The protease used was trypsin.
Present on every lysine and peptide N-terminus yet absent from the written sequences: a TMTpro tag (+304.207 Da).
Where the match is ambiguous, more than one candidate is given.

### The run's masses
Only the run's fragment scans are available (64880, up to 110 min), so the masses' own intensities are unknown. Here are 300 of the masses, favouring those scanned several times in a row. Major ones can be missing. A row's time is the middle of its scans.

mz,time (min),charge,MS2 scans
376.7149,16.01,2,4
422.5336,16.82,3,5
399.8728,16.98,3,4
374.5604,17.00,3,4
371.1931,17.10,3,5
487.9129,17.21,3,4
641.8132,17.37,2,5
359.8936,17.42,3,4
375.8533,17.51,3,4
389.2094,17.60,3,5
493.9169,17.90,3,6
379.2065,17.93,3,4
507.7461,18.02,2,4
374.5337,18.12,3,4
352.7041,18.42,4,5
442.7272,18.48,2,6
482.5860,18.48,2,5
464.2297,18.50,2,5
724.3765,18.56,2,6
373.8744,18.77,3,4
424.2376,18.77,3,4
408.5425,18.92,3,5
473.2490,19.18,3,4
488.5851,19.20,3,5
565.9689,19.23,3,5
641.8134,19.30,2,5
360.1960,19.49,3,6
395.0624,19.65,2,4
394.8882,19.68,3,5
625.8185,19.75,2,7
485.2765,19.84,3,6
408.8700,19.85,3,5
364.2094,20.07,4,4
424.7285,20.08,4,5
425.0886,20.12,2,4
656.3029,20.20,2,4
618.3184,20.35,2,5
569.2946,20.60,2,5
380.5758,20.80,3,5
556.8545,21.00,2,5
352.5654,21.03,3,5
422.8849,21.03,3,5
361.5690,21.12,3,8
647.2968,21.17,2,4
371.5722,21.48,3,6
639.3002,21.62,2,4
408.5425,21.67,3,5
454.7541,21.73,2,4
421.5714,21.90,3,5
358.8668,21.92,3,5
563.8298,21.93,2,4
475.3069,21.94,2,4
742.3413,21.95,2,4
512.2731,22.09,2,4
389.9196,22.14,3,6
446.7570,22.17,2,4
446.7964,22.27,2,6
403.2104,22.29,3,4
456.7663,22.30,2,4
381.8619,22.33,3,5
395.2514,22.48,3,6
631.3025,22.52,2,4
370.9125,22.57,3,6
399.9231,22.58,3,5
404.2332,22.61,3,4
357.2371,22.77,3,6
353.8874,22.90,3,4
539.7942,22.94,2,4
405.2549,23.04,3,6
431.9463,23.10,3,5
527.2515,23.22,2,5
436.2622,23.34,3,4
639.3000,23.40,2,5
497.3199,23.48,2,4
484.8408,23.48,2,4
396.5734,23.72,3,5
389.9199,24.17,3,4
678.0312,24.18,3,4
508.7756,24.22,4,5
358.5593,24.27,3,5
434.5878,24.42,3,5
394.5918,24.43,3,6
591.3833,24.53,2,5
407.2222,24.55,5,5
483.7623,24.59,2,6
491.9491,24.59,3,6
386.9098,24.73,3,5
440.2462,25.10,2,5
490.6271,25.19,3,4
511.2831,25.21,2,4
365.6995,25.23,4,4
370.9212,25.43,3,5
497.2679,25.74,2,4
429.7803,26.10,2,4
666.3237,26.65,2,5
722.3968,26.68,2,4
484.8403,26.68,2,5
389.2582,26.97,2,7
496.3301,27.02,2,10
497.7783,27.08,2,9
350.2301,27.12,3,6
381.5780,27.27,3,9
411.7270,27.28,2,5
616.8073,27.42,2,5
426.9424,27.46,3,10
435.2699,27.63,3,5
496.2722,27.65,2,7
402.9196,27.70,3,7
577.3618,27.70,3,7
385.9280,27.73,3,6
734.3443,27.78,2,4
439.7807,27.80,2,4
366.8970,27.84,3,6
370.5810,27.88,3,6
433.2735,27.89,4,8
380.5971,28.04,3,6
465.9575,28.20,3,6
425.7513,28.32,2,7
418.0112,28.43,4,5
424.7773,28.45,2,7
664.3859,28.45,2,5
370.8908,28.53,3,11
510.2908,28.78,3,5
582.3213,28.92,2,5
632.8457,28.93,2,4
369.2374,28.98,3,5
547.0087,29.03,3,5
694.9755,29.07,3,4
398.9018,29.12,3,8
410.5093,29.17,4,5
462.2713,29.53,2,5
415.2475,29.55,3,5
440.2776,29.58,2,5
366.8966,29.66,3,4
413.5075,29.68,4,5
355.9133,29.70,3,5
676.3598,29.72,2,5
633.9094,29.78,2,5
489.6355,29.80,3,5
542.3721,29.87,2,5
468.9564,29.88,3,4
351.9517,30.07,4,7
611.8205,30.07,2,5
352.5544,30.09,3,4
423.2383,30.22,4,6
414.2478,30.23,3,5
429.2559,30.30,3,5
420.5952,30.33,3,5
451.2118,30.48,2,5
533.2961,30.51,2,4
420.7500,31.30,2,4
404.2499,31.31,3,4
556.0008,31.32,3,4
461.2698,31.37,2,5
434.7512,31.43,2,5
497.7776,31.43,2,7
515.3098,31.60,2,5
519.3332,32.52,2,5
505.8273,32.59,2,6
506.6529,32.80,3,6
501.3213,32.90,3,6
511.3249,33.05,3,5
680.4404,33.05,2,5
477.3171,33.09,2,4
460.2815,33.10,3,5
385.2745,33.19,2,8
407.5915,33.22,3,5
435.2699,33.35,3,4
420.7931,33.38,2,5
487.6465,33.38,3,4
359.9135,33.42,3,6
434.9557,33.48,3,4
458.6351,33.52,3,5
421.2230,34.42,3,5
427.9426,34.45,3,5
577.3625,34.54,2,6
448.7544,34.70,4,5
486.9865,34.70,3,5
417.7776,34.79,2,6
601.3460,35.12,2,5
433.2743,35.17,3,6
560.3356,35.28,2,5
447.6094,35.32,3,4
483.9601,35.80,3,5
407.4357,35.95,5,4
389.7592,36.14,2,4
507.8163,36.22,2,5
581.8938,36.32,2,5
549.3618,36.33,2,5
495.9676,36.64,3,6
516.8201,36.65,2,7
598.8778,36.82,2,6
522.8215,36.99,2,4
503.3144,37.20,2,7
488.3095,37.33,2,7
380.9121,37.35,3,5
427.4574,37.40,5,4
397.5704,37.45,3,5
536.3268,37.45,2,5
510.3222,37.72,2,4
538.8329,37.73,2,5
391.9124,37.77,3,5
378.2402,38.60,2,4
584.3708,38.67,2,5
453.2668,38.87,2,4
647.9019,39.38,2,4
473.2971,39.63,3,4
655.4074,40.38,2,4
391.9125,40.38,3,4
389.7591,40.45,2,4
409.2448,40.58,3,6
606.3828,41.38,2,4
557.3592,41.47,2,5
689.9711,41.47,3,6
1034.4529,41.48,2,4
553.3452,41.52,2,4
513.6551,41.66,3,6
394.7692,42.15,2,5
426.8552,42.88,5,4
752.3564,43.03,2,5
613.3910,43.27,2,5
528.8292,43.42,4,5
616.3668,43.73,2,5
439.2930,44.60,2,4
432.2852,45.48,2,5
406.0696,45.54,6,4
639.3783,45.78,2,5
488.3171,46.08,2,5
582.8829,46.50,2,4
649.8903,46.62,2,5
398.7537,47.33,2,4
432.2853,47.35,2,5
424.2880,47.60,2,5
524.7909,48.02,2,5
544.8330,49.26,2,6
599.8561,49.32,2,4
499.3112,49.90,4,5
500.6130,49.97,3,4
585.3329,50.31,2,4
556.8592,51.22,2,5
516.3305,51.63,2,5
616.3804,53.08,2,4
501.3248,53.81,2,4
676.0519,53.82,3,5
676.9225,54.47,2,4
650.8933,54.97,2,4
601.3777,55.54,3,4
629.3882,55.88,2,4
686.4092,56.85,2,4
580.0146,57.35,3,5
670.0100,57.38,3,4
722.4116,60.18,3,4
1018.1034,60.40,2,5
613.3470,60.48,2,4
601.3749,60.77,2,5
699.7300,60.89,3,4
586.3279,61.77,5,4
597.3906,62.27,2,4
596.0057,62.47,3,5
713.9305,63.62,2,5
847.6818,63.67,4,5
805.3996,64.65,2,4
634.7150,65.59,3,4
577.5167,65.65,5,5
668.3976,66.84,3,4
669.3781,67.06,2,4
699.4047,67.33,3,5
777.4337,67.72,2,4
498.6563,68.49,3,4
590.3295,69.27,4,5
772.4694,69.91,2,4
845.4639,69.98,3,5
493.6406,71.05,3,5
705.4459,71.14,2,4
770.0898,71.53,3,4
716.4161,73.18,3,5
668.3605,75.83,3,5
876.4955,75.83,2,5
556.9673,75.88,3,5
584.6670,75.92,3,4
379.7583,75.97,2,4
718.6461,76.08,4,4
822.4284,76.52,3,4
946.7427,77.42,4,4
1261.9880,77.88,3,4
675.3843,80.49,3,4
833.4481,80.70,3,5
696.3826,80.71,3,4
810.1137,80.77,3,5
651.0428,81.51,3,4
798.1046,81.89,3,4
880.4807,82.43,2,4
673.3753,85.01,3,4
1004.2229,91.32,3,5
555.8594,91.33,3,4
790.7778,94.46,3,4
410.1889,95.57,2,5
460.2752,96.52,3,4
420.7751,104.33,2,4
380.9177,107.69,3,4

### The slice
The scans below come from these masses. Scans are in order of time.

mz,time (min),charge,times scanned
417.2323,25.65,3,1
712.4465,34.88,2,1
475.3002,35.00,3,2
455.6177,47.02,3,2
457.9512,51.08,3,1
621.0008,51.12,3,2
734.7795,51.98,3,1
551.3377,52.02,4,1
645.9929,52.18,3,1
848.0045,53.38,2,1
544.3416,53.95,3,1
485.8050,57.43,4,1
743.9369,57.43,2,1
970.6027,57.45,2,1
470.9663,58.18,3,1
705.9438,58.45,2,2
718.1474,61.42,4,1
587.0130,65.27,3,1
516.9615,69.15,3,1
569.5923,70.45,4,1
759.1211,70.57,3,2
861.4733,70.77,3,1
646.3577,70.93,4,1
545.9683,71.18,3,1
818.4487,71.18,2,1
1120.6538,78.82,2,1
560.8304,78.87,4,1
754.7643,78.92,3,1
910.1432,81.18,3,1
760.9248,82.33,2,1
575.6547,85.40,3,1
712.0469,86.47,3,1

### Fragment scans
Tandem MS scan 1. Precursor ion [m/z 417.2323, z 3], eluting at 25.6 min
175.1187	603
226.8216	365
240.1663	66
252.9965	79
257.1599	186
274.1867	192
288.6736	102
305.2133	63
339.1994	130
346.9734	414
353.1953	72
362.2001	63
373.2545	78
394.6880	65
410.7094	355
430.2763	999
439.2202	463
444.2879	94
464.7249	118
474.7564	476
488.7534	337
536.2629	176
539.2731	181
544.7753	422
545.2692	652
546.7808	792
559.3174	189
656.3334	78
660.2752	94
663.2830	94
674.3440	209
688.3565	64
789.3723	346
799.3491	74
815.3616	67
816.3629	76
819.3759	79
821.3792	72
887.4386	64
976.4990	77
Peaks accounted for: 175.12 [y1] | 274.19 [y2] | 373.25 [y3] | 430.28 [y4] | 674.34 [y6] | 789.37 [y7] | 288.67 [b2(2+)] | 353.20 [b3(2+)] | 410.71 [b4(2+)] | 439.22 [b5(2+)] | 976.50 [b6] | 488.75 [b6(2+)] | 257.16 [y2-NH3] | 656.33 [y6-H2O] | 559.32 [b2-NH3] | 688.36 [b3-NH3] | 305.21 [whole tag]
Interpretation: RDEDGVVR
Reliability: 99%

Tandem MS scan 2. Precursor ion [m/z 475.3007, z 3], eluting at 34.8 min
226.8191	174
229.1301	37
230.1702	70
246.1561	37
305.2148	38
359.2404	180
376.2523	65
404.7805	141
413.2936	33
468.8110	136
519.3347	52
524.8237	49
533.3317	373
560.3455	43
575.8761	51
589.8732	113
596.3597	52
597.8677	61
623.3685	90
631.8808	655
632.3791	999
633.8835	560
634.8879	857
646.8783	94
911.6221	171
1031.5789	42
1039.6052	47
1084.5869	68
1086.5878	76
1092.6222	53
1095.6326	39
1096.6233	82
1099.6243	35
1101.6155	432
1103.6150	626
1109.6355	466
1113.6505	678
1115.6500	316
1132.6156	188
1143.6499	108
Peaks accounted for: 246.16 [y2] | 359.24 [y3] | 524.82 [y6(2+)] | 376.25 [b1] | 404.78 [b2(2+)] | 468.81 [b3(2+)] | 533.33 [b4(2+)] | 589.87 [b5(2+)] | 229.13 [y2-NH3] | 305.21 [whole tag]
Interpretation: AKQEIAR
Reliability: 85%

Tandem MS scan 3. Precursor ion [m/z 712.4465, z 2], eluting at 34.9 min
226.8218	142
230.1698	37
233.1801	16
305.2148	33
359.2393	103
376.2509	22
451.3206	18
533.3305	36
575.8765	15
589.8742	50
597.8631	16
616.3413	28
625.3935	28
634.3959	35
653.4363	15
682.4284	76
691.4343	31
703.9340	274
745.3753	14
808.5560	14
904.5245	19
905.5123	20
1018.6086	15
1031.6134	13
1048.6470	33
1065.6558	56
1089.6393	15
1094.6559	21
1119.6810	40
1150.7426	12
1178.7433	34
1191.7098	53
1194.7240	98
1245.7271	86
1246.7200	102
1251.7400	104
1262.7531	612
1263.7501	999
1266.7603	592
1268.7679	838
The same neutral mass as scan 2, at another charge and at about the same time. Recurring here: that scan's b1, b4(2+), b5(2+) and y3.
Peaks accounted for: 359.24 [y3] | 616.34 [y5] | 1048.65 [y6] | 376.25 [b1] | 808.56 [b2] | 1065.66 [b4] | 533.33 [b4(2+)] | 1178.74 [b5] | 589.87 [b5(2+)] | 625.39 [b6(2+)] | 1031.61 [y6-NH3] | 1150.74 [a5] | 703.93 [precursor-NH3(2+)] | 305.21 [whole tag]
Interpretation: AKQEIAR
Reliability: 90%

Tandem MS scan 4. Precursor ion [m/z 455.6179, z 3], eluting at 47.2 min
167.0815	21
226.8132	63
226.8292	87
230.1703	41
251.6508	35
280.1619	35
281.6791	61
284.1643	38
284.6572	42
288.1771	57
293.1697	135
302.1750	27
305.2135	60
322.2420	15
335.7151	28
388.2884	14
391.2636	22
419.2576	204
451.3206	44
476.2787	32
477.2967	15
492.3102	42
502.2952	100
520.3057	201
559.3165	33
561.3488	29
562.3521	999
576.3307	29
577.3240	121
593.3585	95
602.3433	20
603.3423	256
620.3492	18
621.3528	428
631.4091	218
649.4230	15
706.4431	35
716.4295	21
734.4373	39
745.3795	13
Peaks accounted for: -
Interpretation: none found

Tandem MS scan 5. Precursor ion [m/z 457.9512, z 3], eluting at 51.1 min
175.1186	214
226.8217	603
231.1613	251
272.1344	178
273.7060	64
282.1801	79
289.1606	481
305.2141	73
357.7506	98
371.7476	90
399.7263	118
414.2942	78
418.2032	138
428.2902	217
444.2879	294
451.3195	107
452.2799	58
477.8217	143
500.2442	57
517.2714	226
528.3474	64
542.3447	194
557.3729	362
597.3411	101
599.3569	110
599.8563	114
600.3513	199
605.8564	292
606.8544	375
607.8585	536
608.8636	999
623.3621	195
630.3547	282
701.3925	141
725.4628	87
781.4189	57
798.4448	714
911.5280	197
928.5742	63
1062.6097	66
Peaks accounted for: 175.12 [y1] | 289.16 [y2] | 418.20 [y3] | 517.27 [y4] | 630.35 [y5] | 701.39 [y6] | 798.44 [y7] | 399.73 [y7(2+)] | 911.53 [y8] | 231.16 [b1(2+)] | 371.75 [b4(2+)] | 428.29 [b5(2+)] | 477.82 [b6(2+)] | 542.34 [b7(2+)] | 272.13 [y2-NH3] | 500.24 [y4-NH3] | 781.42 [y7-NH3] | 557.37 [b2-NH3] | 725.46 [b4-NH3] | 282.18 [int(IPA)] | 305.21 [whole tag]
Interpretation: RIPALVENR
Reliability: 99%

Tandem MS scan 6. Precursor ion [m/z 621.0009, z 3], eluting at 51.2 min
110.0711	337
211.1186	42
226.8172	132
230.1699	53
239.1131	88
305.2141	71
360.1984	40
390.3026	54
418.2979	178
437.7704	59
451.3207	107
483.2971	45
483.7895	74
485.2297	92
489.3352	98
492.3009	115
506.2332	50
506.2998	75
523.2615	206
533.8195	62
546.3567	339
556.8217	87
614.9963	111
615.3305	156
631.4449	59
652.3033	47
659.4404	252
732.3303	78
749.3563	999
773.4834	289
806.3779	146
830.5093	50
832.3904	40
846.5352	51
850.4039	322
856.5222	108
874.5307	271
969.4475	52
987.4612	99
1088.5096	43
Peaks accounted for: 360.20 [y3] | 523.26 [y4] | 652.30 [y5] | 749.36 [y6] | 850.40 [y7] | 987.46 [y8] | 1088.51 [y9] | 418.30 [b1] | 489.34 [b2] | 546.36 [b3] | 659.44 [b4] | 773.48 [b5] | 874.53 [b6] | 506.30 [b7(2+)] | 556.82 [b8(2+)] | 506.23 [y4-NH3] | 732.33 [y6-NH3] | 832.39 [y7-H2O] | 969.45 [y8-H2O] | 485.23 [y8-H2O(2+)] | 856.52 [b6-H2O] | 390.30 [a1] | 631.44 [a4] | 846.54 [a6] | 615.00 [precursor-H2O(3+)] | 615.33 [precursor-NH3(3+)] | 211.12 [int(TH-CO)] | 239.11 [int(TH)] | 110.07 [Imm-H] | 305.21 [whole tag]
Interpretation: IAGLNTHTPEYGQR
Reliability: 99%

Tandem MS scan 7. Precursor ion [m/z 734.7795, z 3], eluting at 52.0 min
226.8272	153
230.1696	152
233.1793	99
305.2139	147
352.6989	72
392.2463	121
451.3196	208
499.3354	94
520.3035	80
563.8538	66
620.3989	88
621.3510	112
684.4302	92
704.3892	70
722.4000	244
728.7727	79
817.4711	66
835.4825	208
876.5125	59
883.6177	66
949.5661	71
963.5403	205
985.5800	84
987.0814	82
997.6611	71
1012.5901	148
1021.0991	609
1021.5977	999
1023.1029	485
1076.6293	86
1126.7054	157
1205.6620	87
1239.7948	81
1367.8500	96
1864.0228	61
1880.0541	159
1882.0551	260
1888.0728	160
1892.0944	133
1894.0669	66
Peaks accounted for: 451.32 [y1] | 883.62 [y2] | 997.66 [y3] | 499.34 [y3(2+)] | 1126.71 [y4] | 563.85 [y4(2+)] | 1239.79 [y5] | 620.40 [y5(2+)] | 1367.85 [y6] | 684.43 [y6(2+)] | 392.25 [b1] | 520.30 [b2] | 621.35 [b3] | 722.40 [b4] | 835.48 [b5] | 963.54 [b6] | 1076.63 [b7] | 1205.66 [b8] | 876.51 [b10(2+)] | 704.39 [b4-H2O] | 817.47 [b5-H2O] | 728.77 [precursor-H2O(3+)] | 305.21 [whole tag]
Interpretation: SQTTIQIENKK
Reliability: 99%

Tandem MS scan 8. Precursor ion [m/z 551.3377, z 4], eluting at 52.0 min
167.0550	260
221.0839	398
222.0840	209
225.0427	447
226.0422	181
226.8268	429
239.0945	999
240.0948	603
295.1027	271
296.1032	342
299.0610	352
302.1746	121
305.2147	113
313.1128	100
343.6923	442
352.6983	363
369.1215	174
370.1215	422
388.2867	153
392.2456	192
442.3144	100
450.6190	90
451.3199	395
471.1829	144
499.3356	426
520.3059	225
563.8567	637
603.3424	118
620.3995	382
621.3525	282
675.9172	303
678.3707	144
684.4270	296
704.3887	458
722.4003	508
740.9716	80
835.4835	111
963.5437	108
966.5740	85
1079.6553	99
The same neutral mass as scan 7, at another charge and at about the same time. Recurring here: scan 7's b4, b5, b6, y1, y3(2+), y4(2+), y5(2+) and y6(2+).
Peaks accounted for: 451.32 [y1] | 442.31 [y2(2+)] | 499.34 [y3(2+)] | 563.86 [y4(2+)] | 620.40 [y5(2+)] | 684.43 [y6(2+)] | 740.97 [y7(2+)] | 392.25 [b1] | 520.31 [b2] | 621.35 [b3] | 722.40 [b4] | 835.48 [b5] | 963.54 [b6] | 675.92 [y6-NH3(2+)] | 603.34 [b3-H2O] | 704.39 [b4-H2O] | 305.21 [whole tag]
Interpretation: SQTTIQIENKK
Reliability: 99%

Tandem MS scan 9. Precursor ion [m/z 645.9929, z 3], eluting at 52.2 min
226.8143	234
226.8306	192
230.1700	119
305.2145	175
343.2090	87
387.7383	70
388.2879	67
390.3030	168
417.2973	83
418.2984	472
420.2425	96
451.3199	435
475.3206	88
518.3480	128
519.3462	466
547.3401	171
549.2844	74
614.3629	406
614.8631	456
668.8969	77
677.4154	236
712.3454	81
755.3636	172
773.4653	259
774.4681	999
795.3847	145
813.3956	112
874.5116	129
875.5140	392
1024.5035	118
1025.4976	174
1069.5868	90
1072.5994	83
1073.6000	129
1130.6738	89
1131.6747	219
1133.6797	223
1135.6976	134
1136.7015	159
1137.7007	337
Peaks accounted for: 343.21 [y3] | 755.36 [y7] | 1024.50 [y10] | 420.24 [b1] | 549.28 [b2] | 712.35 [b3] | 813.40 [b4] | 795.38 [b4-H2O] | 305.21 [whole tag]
Interpretation: N(deam)EYTVPTAPAEDAPR
Reliability: 75%

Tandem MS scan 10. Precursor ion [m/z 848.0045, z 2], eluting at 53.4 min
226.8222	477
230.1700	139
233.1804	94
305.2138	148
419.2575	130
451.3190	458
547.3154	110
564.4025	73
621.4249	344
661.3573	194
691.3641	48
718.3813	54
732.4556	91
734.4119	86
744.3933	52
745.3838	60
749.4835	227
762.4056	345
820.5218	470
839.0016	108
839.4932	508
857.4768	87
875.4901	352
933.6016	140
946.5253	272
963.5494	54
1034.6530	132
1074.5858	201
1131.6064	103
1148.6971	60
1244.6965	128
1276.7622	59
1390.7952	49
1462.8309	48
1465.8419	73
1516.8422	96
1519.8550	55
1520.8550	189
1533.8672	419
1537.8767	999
Peaks accounted for: 451.32 [y1] | 564.40 [y2] | 621.42 [y3] | 749.48 [y4] | 820.52 [y5] | 933.60 [y6] | 1034.65 [y7] | 1148.70 [y8] | 1276.76 [y9] | 419.26 [b1] | 547.32 [b2] | 661.36 [b3] | 762.41 [b4] | 875.49 [b5] | 946.53 [b6] | 1074.59 [b7] | 1131.61 [b8] | 1244.70 [b9] | 732.46 [y4-NH3] | 744.39 [b4-H2O] | 745.38 [b4-NH3] | 857.48 [b5-H2O] | 734.41 [a4] | 839.00 [precursor-H2O(2+)] | 839.49 [precursor-NH3(2+)] | 305.21 [whole tag]
Interpretation: NQNTIAQGLK
Reliability: 99%

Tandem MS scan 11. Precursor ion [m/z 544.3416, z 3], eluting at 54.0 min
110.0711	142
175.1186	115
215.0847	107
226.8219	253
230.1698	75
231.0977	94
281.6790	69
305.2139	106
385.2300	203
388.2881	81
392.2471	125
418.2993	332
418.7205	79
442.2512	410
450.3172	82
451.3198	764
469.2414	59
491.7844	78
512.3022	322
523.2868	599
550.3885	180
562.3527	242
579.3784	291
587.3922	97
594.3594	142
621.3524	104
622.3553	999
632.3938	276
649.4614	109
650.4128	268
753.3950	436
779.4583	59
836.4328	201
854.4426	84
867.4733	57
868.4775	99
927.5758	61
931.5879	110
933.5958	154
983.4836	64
Peaks accounted for: 451.32 [y1] | 550.39 [y2] | 649.46 [y3] | 418.30 [b1] | 632.39 [b3] | 385.23 [b4(2+)] | 442.25 [b5(2+)] | 491.78 [b6(2+)] | 110.07 [Imm-H] | 305.21 [whole tag]
Interpretation: IVDHNVVVK
Reliability: 99%

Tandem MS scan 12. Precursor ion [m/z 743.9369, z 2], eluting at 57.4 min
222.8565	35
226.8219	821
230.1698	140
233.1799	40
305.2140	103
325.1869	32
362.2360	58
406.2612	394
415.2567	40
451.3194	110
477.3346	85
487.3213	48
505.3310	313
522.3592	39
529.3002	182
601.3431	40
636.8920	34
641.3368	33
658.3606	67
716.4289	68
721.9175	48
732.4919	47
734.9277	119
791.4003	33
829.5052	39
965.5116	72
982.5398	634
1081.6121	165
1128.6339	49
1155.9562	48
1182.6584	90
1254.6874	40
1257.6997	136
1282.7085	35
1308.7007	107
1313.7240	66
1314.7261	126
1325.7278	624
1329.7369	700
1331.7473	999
Peaks accounted for: 601.34 [y6] | 658.36 [y7] | 982.54 [y10] | 1081.61 [y11] | 406.26 [b1] | 505.33 [b2] | 716.43 [b4] | 829.51 [b5] | 1128.63 [b9] | 641.34 [y7-NH3] | 965.51 [y10-NH3] | 487.32 [b2-H2O] | 477.33 [a2] | 734.93 [precursor-H2O(2+)] | 325.19 [int(PNL)] | 305.21 [whole tag]
Interpretation: TVPNLGNGALAR
Reliability: 99%

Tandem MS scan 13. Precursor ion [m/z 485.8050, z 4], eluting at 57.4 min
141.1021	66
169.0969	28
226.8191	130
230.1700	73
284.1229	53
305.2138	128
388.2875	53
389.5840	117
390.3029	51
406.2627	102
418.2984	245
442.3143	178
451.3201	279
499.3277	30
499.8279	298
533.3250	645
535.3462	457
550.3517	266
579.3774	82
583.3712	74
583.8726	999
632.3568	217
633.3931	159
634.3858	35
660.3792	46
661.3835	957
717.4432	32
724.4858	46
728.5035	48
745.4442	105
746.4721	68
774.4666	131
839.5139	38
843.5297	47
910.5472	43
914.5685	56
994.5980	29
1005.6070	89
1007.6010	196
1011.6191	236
Peaks accounted for: 451.32 [y1] | 442.31 [y2(2+)] | 499.83 [y3(2+)] | 535.35 [y4(2+)] | 583.87 [y5(2+)] | 389.58 [y5(3+)] | 418.30 [b1] | 533.33 [b2] | 661.38 [b3] | 774.47 [b4] | 745.44 [b8(2+)] | 390.30 [a1] | 633.39 [a3] | 746.47 [a4] | 141.10 [int(PA-CO)] | 169.10 [int(PA)] | 284.12 [int(PAD)] | 305.21 [whole tag]
Interpretation: LDQLPADKK
Reliability: 99%

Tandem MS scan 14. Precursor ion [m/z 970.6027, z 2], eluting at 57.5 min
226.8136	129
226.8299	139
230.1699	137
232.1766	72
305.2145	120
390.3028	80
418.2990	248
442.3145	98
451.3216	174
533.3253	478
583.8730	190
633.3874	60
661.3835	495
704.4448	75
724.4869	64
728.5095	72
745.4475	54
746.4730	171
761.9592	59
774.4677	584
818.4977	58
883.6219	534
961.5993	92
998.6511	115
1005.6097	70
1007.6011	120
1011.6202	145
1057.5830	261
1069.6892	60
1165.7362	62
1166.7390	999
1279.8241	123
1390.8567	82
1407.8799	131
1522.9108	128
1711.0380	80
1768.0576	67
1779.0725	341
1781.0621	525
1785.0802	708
The same neutral mass as scan 13, in a different charge state and at about the same time. Shared peaks include that scan's b1, b2, b3, b4, b8(2+), y1 and y5(2+).
Peaks accounted for: 451.32 [y1] | 883.62 [y2] | 998.65 [y3] | 1069.69 [y4] | 1166.74 [y5] | 583.87 [y5(2+)] | 1279.82 [y6] | 1407.88 [y7] | 704.44 [y7(2+)] | 1522.91 [y8] | 761.96 [y8(2+)] | 418.30 [b1] | 533.33 [b2] | 661.38 [b3] | 774.47 [b4] | 1057.58 [b7] | 745.45 [b8(2+)] | 1390.86 [y7-NH3] | 390.30 [a1] | 633.39 [a3] | 746.47 [a4] | 961.60 [precursor-H2O(2+)] | 305.21 [whole tag]
Interpretation: LDQLPADKK
Reliability: 99%

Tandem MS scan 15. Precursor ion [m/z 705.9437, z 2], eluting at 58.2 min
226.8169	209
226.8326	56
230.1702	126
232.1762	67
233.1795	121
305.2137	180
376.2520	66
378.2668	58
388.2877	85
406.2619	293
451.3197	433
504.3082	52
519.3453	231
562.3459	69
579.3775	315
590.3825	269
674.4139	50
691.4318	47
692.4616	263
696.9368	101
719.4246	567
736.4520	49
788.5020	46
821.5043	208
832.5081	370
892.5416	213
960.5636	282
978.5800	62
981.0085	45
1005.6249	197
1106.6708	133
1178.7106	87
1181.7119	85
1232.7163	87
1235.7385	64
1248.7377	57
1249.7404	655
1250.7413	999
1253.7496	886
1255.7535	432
Peaks accounted for: 451.32 [y1] | 579.38 [y2] | 692.46 [y3] | 821.50 [y4] | 892.54 [y5] | 1005.62 [y6] | 406.26 [b1] | 519.35 [b2] | 590.38 [b3] | 719.42 [b4] | 832.51 [b5] | 960.56 [b6] | 562.35 [y2-NH3] | 378.27 [a1] | 691.43 [a4] | 696.94 [precursor-H2O(2+)] | 305.21 [whole tag]
Interpretation: TLAEIQK
Reliability: 95%

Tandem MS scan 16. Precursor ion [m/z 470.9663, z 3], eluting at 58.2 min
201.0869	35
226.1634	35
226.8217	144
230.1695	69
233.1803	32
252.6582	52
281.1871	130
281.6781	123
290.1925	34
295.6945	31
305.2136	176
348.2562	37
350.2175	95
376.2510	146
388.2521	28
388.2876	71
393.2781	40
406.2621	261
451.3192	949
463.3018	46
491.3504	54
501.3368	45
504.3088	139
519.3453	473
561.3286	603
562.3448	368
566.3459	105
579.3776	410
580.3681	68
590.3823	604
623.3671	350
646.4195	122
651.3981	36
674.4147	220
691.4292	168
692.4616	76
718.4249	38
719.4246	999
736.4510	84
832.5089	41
Same neutral mass as scan 15, in a different charge state and at about the same time. Recurring here: scan 15's b1, b2, b3, b4, b5, y1, y2 and y3.
Peaks accounted for: 451.32 [y1] | 226.16 [y1(2+)] | 579.38 [y2] | 290.19 [y2(2+)] | 692.46 [y3] | 406.26 [b1] | 519.35 [b2] | 590.38 [b3] | 719.42 [b4] | 832.51 [b5] | 281.68 [y2-NH3(2+)] | 501.34 [b2-H2O] | 491.35 [a2] | 691.43 [a4] | 201.09 [int(AE)] | 305.21 [whole tag]
Interpretation: TLAEIQK
Reliability: 95%

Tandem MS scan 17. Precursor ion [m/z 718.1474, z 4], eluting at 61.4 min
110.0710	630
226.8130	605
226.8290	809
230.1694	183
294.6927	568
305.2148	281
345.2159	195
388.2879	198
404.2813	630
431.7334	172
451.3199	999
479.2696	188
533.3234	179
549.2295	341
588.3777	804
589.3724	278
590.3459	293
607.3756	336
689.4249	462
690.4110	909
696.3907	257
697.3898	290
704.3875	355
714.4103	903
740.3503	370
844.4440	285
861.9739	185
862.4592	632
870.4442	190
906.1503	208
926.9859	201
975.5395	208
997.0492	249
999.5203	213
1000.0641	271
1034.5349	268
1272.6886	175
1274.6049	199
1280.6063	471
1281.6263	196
Peaks accounted for: 451.32 [y1] | 588.38 [y2] | 294.69 [y2(2+)] | 689.42 [y3] | 345.22 [y3(2+)] | 714.41 [y11(2+)] | 861.97 [y14(2+)] | 404.28 [b1] | 704.39 [b4] | 862.46 [b6] | 975.54 [b7] | 870.44 [b15(2+)] | 926.99 [b16(2+)] | 1034.53 [b19(2+)] | 844.44 [b6-H2O] | 110.07 [Imm-H] | 305.21 [whole tag]
Interpretation: VNADGTLATTGHPEALGSALTHK
Reliability: 99%

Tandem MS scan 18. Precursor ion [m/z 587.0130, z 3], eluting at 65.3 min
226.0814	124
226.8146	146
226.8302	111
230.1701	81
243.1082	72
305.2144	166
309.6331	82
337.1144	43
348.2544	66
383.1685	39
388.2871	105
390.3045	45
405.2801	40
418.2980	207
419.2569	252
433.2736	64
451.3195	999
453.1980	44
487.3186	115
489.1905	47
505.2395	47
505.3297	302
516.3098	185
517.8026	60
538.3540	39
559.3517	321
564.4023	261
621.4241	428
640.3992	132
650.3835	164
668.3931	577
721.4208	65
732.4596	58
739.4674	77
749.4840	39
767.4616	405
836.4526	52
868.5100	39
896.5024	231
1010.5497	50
Peaks accounted for: 451.32 [y1] | 564.40 [y2] | 621.42 [y3] | 749.48 [y4] | 418.30 [b1] | 505.33 [b2] | 668.39 [b3] | 767.46 [b4] | 896.50 [b5] | 1010.55 [b6] | 732.46 [y4-NH3] | 487.32 [b2-H2O] | 650.38 [b3-H2O] | 390.30 [a1] | 640.40 [a3] | 739.47 [a4] | 868.51 [a5] | 243.11 [int(NQ)] | 305.21 [whole tag]
Interpretation: LSYVENQGLK
Reliability: 99%

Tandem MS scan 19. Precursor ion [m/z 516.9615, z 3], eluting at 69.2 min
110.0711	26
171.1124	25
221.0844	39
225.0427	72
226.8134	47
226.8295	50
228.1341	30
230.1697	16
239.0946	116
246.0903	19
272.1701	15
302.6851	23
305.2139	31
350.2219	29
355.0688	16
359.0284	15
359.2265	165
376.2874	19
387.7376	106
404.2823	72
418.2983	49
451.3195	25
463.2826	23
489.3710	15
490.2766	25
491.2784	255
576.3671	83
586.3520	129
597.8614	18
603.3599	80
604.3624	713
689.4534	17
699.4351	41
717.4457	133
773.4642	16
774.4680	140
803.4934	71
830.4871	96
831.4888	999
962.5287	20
Peaks accounted for: 404.28 [b1] | 604.36 [b3] | 717.45 [b4] | 774.47 [b5] | 586.35 [b3-H2O] | 699.44 [b4-H2O] | 376.29 [a1] | 576.37 [a3] | 689.45 [a4] | 305.21 [whole tag]
Interpretation: VEALGNFPIER
Reliability: 40%

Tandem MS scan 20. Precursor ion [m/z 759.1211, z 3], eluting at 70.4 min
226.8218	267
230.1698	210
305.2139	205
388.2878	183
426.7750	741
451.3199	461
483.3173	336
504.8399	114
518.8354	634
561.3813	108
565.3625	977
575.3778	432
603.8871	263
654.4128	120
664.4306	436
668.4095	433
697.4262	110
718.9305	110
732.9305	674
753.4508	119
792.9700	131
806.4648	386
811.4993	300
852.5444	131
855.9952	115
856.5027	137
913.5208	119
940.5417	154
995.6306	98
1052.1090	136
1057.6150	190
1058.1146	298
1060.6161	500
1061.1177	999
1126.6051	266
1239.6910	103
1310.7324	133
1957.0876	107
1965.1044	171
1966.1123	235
Peaks accounted for: 451.32 [y1] | 565.36 [y2] | 664.43 [y3] | 811.50 [y4] | 940.54 [y5] | 1126.61 [y7] | 1239.69 [y8] | 1310.73 [y9] | 852.54 [b2] | 426.78 [b2(2+)] | 483.32 [b3(2+)] | 518.84 [b4(2+)] | 575.38 [b5(2+)] | 603.89 [b6(2+)] | 668.41 [b7(2+)] | 732.93 [b8(2+)] | 806.46 [b9(2+)] | 856.00 [b10(2+)] | 753.45 [precursor-NH3(3+)] | 305.21 [whole tag] | 856.50 [b10(2+) iso1]
Interpretation: KDIALGEEFVNK
Reliability: 99%

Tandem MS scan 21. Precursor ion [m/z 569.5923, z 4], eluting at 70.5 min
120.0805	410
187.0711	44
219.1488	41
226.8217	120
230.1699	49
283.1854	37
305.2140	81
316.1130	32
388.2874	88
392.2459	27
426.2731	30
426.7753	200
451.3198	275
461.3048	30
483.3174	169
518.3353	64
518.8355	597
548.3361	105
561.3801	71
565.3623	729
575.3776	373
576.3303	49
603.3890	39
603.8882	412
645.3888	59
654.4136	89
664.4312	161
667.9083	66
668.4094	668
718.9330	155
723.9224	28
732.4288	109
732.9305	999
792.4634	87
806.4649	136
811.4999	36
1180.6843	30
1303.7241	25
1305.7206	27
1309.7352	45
The same neutral mass as scan 20, at another charge and at about the same time. The peaks in common include scan 20's b6(2+), b7(2+), b8(2+), b9(2+), y1, y2, y3 and y4.
Peaks accounted for: 451.32 [y1] | 565.36 [y2] | 283.19 [y2(2+)] | 664.43 [y3] | 811.50 [y4] | 426.78 [b2(2+)] | 483.32 [b3(2+)] | 518.84 [b4(2+)] | 575.38 [b5(2+)] | 603.89 [b6(2+)] | 668.41 [b7(2+)] | 732.93 [b8(2+)] | 806.46 [b9(2+)] | 548.34 [y2-NH3] | 723.92 [b8-H2O(2+)] | 187.07 [int(GE)] | 316.11 [int(GEE)] | 120.08 [Imm-F] | 305.21 [whole tag]
Interpretation: KDIALGEEFVNK
Reliability: 99%

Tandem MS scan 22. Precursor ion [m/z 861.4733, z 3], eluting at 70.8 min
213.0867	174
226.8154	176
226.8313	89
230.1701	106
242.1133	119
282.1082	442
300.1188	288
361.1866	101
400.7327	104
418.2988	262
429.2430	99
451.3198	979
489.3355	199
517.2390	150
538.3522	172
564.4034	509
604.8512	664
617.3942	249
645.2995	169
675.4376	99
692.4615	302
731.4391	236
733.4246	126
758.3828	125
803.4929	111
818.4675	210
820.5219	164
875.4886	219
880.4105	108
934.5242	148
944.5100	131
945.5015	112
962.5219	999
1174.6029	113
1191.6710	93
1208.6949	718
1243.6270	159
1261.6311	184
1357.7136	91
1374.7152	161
Peaks accounted for: 451.32 [y1] | 564.40 [y2] | 692.46 [y3] | 820.52 [y4] | 1208.69 [y8] | 604.85 [y8(2+)] | 418.30 [b1] | 489.34 [b2] | 617.39 [b3] | 731.44 [b4] | 818.47 [b5] | 875.49 [b6] | 962.52 [b7] | 1174.60 [b9] | 1261.63 [b10] | 1374.72 [b11] | 675.44 [y3-NH3] | 803.49 [y4-NH3] | 1191.67 [y8-NH3] | 944.51 [b7-H2O] | 945.50 [b7-NH3] | 1243.63 [b10-H2O] | 934.52 [a7] | 213.09 [int(PD)] | 242.11 [int(GSP)] | 282.11 [int(SPD-H2O)] | 300.12 [int(SPD)] | 517.24 [int(PGSFQ)] | 645.30 [int(PGSFQQ)]
Interpretation: LAQNSGSPDSIPGSFQQIK
Reliability: 99%

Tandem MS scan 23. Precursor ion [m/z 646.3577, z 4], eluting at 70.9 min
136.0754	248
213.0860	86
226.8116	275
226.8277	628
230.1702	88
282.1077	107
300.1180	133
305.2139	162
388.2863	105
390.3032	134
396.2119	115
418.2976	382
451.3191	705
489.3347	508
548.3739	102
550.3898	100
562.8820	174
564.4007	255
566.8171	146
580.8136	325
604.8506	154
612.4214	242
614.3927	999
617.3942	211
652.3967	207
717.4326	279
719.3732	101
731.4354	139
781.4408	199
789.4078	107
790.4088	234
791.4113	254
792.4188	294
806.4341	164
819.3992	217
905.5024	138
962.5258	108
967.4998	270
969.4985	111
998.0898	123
Same neutral mass as scan 22, at another charge and at about the same time. The peaks in common include scan 22's b1, b2, b3, b4, b7, y1, y2 and y8(2+).
Peaks accounted for: 451.32 [y1] | 564.40 [y2] | 604.85 [y8(2+)] | 418.30 [b1] | 489.33 [b2] | 617.39 [b3] | 731.44 [b4] | 962.53 [b7] | 390.30 [a1] | 282.11 [int(SPD-H2O)] | 300.12 [int(SPD)] | 305.21 [whole tag]
Interpretation: LAQNSGSPDSIPGSFQQIK
Reliability: 90%

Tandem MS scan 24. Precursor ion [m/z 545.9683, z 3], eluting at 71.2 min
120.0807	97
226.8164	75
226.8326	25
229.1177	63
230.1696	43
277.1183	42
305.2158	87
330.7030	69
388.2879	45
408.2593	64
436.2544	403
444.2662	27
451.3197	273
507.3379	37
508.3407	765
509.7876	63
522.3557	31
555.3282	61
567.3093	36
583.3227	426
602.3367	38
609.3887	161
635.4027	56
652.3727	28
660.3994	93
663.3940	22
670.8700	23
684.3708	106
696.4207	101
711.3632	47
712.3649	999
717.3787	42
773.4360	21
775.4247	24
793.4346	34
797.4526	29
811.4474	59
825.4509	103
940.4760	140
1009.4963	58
Peaks accounted for: 451.32 [y1] | 508.34 [y2] | 609.39 [y3] | 696.42 [y4] | 811.45 [y5] | 436.25 [b1] | 583.32 [b2] | 712.36 [b3] | 825.45 [b4] | 940.48 [b5] | 793.43 [y5-H2O] | 1009.50 [b6-H2O] | 408.26 [a1] | 555.33 [a2] | 684.37 [a3] | 797.45 [a4] | 229.12 [int(LD)] | 277.12 [int(FE)] | 120.08 [Imm-F] | 305.22 [whole tag]
Interpretation: MFELDSTGK
Reliability: 95%

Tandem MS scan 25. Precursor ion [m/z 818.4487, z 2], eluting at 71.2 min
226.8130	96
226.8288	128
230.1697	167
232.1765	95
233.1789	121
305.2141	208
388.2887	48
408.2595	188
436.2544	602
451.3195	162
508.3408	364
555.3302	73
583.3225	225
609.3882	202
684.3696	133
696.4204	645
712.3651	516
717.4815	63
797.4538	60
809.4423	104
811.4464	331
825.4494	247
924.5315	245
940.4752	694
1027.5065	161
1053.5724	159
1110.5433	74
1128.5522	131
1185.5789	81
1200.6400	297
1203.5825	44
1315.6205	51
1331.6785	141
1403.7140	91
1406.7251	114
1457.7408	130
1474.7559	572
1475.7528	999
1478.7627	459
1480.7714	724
The same neutral mass as scan 24, in a different charge state and at about the same time. Shared peaks include scan 24's b3, b4, b5, y1, y2, y3, y4 and y5.
Peaks accounted for: 451.32 [y1] | 508.34 [y2] | 609.39 [y3] | 696.42 [y4] | 811.45 [y5] | 924.53 [y6] | 1053.57 [y7] | 1200.64 [y8] | 436.25 [b1] | 583.32 [b2] | 712.37 [b3] | 825.45 [b4] | 940.48 [b5] | 1027.51 [b6] | 1128.55 [b7] | 1185.58 [b8] | 1110.54 [b7-H2O] | 408.26 [a1] | 555.33 [a2] | 684.37 [a3] | 797.45 [a4] | 809.44 [precursor-H2O(2+)] | 305.21 [whole tag]
Interpretation: MFELDSTGK
Reliability: 95%

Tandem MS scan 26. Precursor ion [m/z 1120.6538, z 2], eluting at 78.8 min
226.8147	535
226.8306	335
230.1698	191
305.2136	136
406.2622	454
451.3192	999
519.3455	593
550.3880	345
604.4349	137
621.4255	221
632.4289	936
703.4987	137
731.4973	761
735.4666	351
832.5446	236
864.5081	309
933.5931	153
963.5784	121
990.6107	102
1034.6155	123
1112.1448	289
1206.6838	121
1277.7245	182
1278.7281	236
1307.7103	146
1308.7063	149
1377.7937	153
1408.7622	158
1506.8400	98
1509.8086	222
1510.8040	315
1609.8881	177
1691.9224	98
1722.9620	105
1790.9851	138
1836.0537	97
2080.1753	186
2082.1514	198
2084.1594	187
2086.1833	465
Peaks accounted for: 451.32 [y1] | 550.39 [y2] | 621.43 [y3] | 735.47 [y4] | 864.51 [y5] | 963.58 [y6] | 1034.62 [y7] | 1307.71 [y10] | 1408.76 [y11] | 1509.81 [y12] | 406.26 [b1] | 519.35 [b2] | 632.43 [b3] | 731.50 [b4] | 832.54 [b5] | 933.59 [b6] | 990.61 [b7] | 1206.68 [b9] | 1277.72 [b10] | 604.43 [a3] | 703.50 [a4] | 1112.14 [precursor-NH3(2+)] | 305.21 [whole tag] | 1278.73 [b10 iso1] | 1308.71 [y10 iso1] | 1510.80 [y12 iso1]
Interpretation: TLLVTTGSEAVENAVK
Reliability: 99%

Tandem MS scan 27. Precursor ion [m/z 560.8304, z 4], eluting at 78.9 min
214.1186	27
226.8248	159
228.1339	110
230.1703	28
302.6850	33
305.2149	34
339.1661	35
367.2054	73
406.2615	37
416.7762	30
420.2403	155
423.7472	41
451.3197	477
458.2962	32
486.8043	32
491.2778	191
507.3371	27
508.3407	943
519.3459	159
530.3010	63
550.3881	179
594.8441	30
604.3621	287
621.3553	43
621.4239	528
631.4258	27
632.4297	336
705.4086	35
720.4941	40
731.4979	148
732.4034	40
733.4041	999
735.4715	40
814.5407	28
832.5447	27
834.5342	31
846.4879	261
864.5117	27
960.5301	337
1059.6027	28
The same neutral mass as scan 26, in a different charge state and at about the same time. The peaks in common include scan 26's b3, b4, b5, y1, y2, y3, y4 and y5.
Peaks accounted for: 451.32 [y1] | 550.39 [y2] | 621.42 [y3] | 735.47 [y4] | 864.51 [y5] | 406.26 [b1] | 519.35 [b2] | 632.43 [b3] | 731.50 [b4] | 832.54 [b5] | 814.54 [b5-H2O] | 305.21 [whole tag]
Interpretation: TLLVTTGSEAVENAVK
Reliability: 99%

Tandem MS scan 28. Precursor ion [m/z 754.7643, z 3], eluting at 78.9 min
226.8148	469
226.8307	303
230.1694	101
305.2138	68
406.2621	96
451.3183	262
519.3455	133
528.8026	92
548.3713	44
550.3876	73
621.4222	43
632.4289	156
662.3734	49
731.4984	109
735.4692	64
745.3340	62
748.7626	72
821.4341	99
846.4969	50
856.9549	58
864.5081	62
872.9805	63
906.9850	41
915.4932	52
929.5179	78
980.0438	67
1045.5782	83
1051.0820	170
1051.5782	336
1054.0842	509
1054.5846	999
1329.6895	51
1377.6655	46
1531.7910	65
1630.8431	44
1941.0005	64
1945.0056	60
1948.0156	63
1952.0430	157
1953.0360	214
Relative to scan 26, this peptide measures about 21.98 Da heavier. Shared peaks include that scan's b1, b2, b3, b4, y1, y2, y3 and y4. Moved by the same mass: that scan's y10 to 1329.69, y12 to 1531.79.
Peaks accounted for: 451.32 [y1] | 550.39 [y2] | 621.42 [y3] | 735.47 [y4] | 528.80 [y7(2+)] | 1329.69 [y10] | 1531.79 [y12] | 1630.84 [y13] | 406.26 [b1] | 519.35 [b2] | 632.43 [b3] | 731.50 [b4] | 748.76 [precursor-H2O(3+)] | 305.21 [whole tag]
Interpretation: TLLVTTGSEAVENAVK plus a sodium ion in place of a proton (+21.982 Da), site not determined
Reliability: 90%

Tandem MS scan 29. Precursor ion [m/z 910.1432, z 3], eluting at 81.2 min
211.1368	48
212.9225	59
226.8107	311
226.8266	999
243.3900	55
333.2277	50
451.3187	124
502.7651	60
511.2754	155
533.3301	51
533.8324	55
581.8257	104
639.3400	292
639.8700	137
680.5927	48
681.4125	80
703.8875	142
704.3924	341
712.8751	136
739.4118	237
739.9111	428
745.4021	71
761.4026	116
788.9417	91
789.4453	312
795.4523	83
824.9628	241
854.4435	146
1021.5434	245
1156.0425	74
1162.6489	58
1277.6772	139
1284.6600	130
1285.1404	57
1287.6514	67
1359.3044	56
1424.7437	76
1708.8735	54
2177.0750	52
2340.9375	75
Peaks accounted for: 451.32 [y1] | 681.41 [y3] | 795.45 [y4] | 1021.54 [y6] | 511.28 [y6(2+)] | 1162.65 [b8] | 581.83 [b8(2+)] | 1277.68 [b9] | 639.34 [b9(2+)] | 1424.74 [b10] | 712.88 [b10(2+)] | 761.40 [b11(2+)] | 854.44 [b12(2+)] | 502.77 [y6-NH3(2+)] | 1287.65 [y8-NH3]
Interpretation: IGTRFPADDFPWPENTEK
Reliability: 90%

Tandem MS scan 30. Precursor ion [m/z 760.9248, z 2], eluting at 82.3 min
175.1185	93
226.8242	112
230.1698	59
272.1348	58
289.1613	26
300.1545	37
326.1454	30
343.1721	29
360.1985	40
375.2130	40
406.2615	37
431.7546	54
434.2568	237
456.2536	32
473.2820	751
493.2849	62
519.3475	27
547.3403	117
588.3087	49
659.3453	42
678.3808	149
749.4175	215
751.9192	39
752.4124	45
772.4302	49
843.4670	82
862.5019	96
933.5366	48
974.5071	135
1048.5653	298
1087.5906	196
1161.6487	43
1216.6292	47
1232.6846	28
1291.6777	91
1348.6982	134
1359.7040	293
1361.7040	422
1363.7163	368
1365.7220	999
Peaks accounted for: 175.12 [y1] | 289.16 [y2] | 360.20 [y3] | 473.28 [y4] | 588.31 [y5] | 659.35 [y6] | 772.43 [y7] | 843.47 [y8] | 974.51 [y9] | 1087.59 [y10] | 434.26 [b1] | 547.34 [b2] | 678.38 [b3] | 749.42 [b4] | 862.50 [b5] | 933.54 [b6] | 1048.57 [b7] | 1161.65 [b8] | 1232.68 [b9] | 272.13 [y2-NH3] | 343.17 [y3-NH3] | 456.25 [y4-NH3] | 406.26 [a1] | 519.35 [a2] | 751.92 [precursor-H2O(2+)] | 752.41 [precursor-NH3(2+)] | 300.15 [int(LAD)]
Interpretation: EIMALADLANR
Reliability: 99%

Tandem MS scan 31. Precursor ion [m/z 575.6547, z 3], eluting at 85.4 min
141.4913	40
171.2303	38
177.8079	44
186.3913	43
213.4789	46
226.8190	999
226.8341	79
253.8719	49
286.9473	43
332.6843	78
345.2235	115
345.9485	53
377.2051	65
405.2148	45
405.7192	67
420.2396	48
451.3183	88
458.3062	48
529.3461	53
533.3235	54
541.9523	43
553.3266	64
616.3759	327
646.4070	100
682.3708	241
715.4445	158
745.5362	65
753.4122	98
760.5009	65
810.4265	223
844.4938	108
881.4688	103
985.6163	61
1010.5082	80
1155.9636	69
Peaks accounted for: 345.22 [y3] | 458.31 [y4] | 529.35 [y5] | 616.38 [y6] | 715.44 [y7] | 844.49 [y8] | 553.33 [b2] | 682.37 [b3] | 753.41 [b4] | 810.43 [b5] | 881.47 [b6] | 1010.51 [b7]
Interpretation: FTQ(deam)AGAEVSALLGR
Reliability: 99%

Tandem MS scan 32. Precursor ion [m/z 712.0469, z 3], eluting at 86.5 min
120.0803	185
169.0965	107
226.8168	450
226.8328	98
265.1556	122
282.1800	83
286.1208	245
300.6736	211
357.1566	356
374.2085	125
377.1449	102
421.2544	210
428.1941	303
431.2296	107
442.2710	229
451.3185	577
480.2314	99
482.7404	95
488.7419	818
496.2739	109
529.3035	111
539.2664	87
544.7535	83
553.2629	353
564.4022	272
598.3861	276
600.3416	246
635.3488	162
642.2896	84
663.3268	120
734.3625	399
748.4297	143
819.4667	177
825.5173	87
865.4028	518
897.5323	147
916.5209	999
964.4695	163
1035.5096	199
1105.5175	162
Peaks accounted for: 421.25 [y3] | 635.35 [y5] | 748.43 [y6] | 819.47 [y7] | 916.52 [y8] | 442.27 [b1] | 529.30 [b2] | 265.16 [b2(2+)] | 600.34 [b3] | 300.67 [b3(2+)] | 374.21 [b4(2+)] | 431.23 [b5(2+)] | 488.74 [b6(2+)] | 1105.52 [b7] | 553.26 [b7(2+)] | 480.23 [b6-NH3(2+)] | 544.75 [b7-NH3(2+)] | 169.10 [int(PA)] | 282.18 [int(IPA)] | 377.14 [int(FND)] | 496.27 [int(PAIVD)] | 120.08 [Imm-F]
Interpretation: HSAFNDEIPAIVDVFR
Reliability: 99%

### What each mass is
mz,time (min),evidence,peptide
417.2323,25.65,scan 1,RDEDGVVR
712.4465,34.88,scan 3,AKQEIAR
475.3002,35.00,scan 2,AKQEIAR
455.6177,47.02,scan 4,unknown
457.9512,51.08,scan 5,RIPALVENR
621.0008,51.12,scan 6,IAGLNTHTPEYGQR
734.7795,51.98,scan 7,SQTTIQIENKK
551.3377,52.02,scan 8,SQTTIQIENKK
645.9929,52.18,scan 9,N(deam)EYTVPTAPAEDAPR (uncertain)
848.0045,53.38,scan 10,NQNTIAQGLK
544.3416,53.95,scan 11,IVDHNVVVK
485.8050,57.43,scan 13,LDQLPADKK
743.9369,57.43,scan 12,TVPNLGNGALAR
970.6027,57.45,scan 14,LDQLPADKK
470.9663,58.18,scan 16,TLAEIQK
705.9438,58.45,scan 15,TLAEIQK
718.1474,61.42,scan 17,VNADGTLATTGHPEALGSALTHK
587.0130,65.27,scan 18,LSYVENQGLK
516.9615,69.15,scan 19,VEALGNFPIER (only a guess)
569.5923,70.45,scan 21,KDIALGEEFVNK
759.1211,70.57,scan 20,KDIALGEEFVNK
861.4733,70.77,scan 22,LAQNSGSPDSIPGSFQQIK
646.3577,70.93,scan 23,LAQNSGSPDSIPGSFQQIK
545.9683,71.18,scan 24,MFELDSTGK
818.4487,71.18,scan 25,MFELDSTGK
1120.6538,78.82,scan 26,TLLVTTGSEAVENAVK
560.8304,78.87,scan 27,TLLVTTGSEAVENAVK
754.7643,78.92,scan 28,TLLVTTGSEAVENAVK with a sodium ion in place of a proton (+21.982 Da); the site is not settled
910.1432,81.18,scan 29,IGTRFPADDFPWPENTEK
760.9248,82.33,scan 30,EIMALADLANR
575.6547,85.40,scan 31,FTQ(deam)AGAEVSALLGR
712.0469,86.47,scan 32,HSAFNDEIPAIVDVFR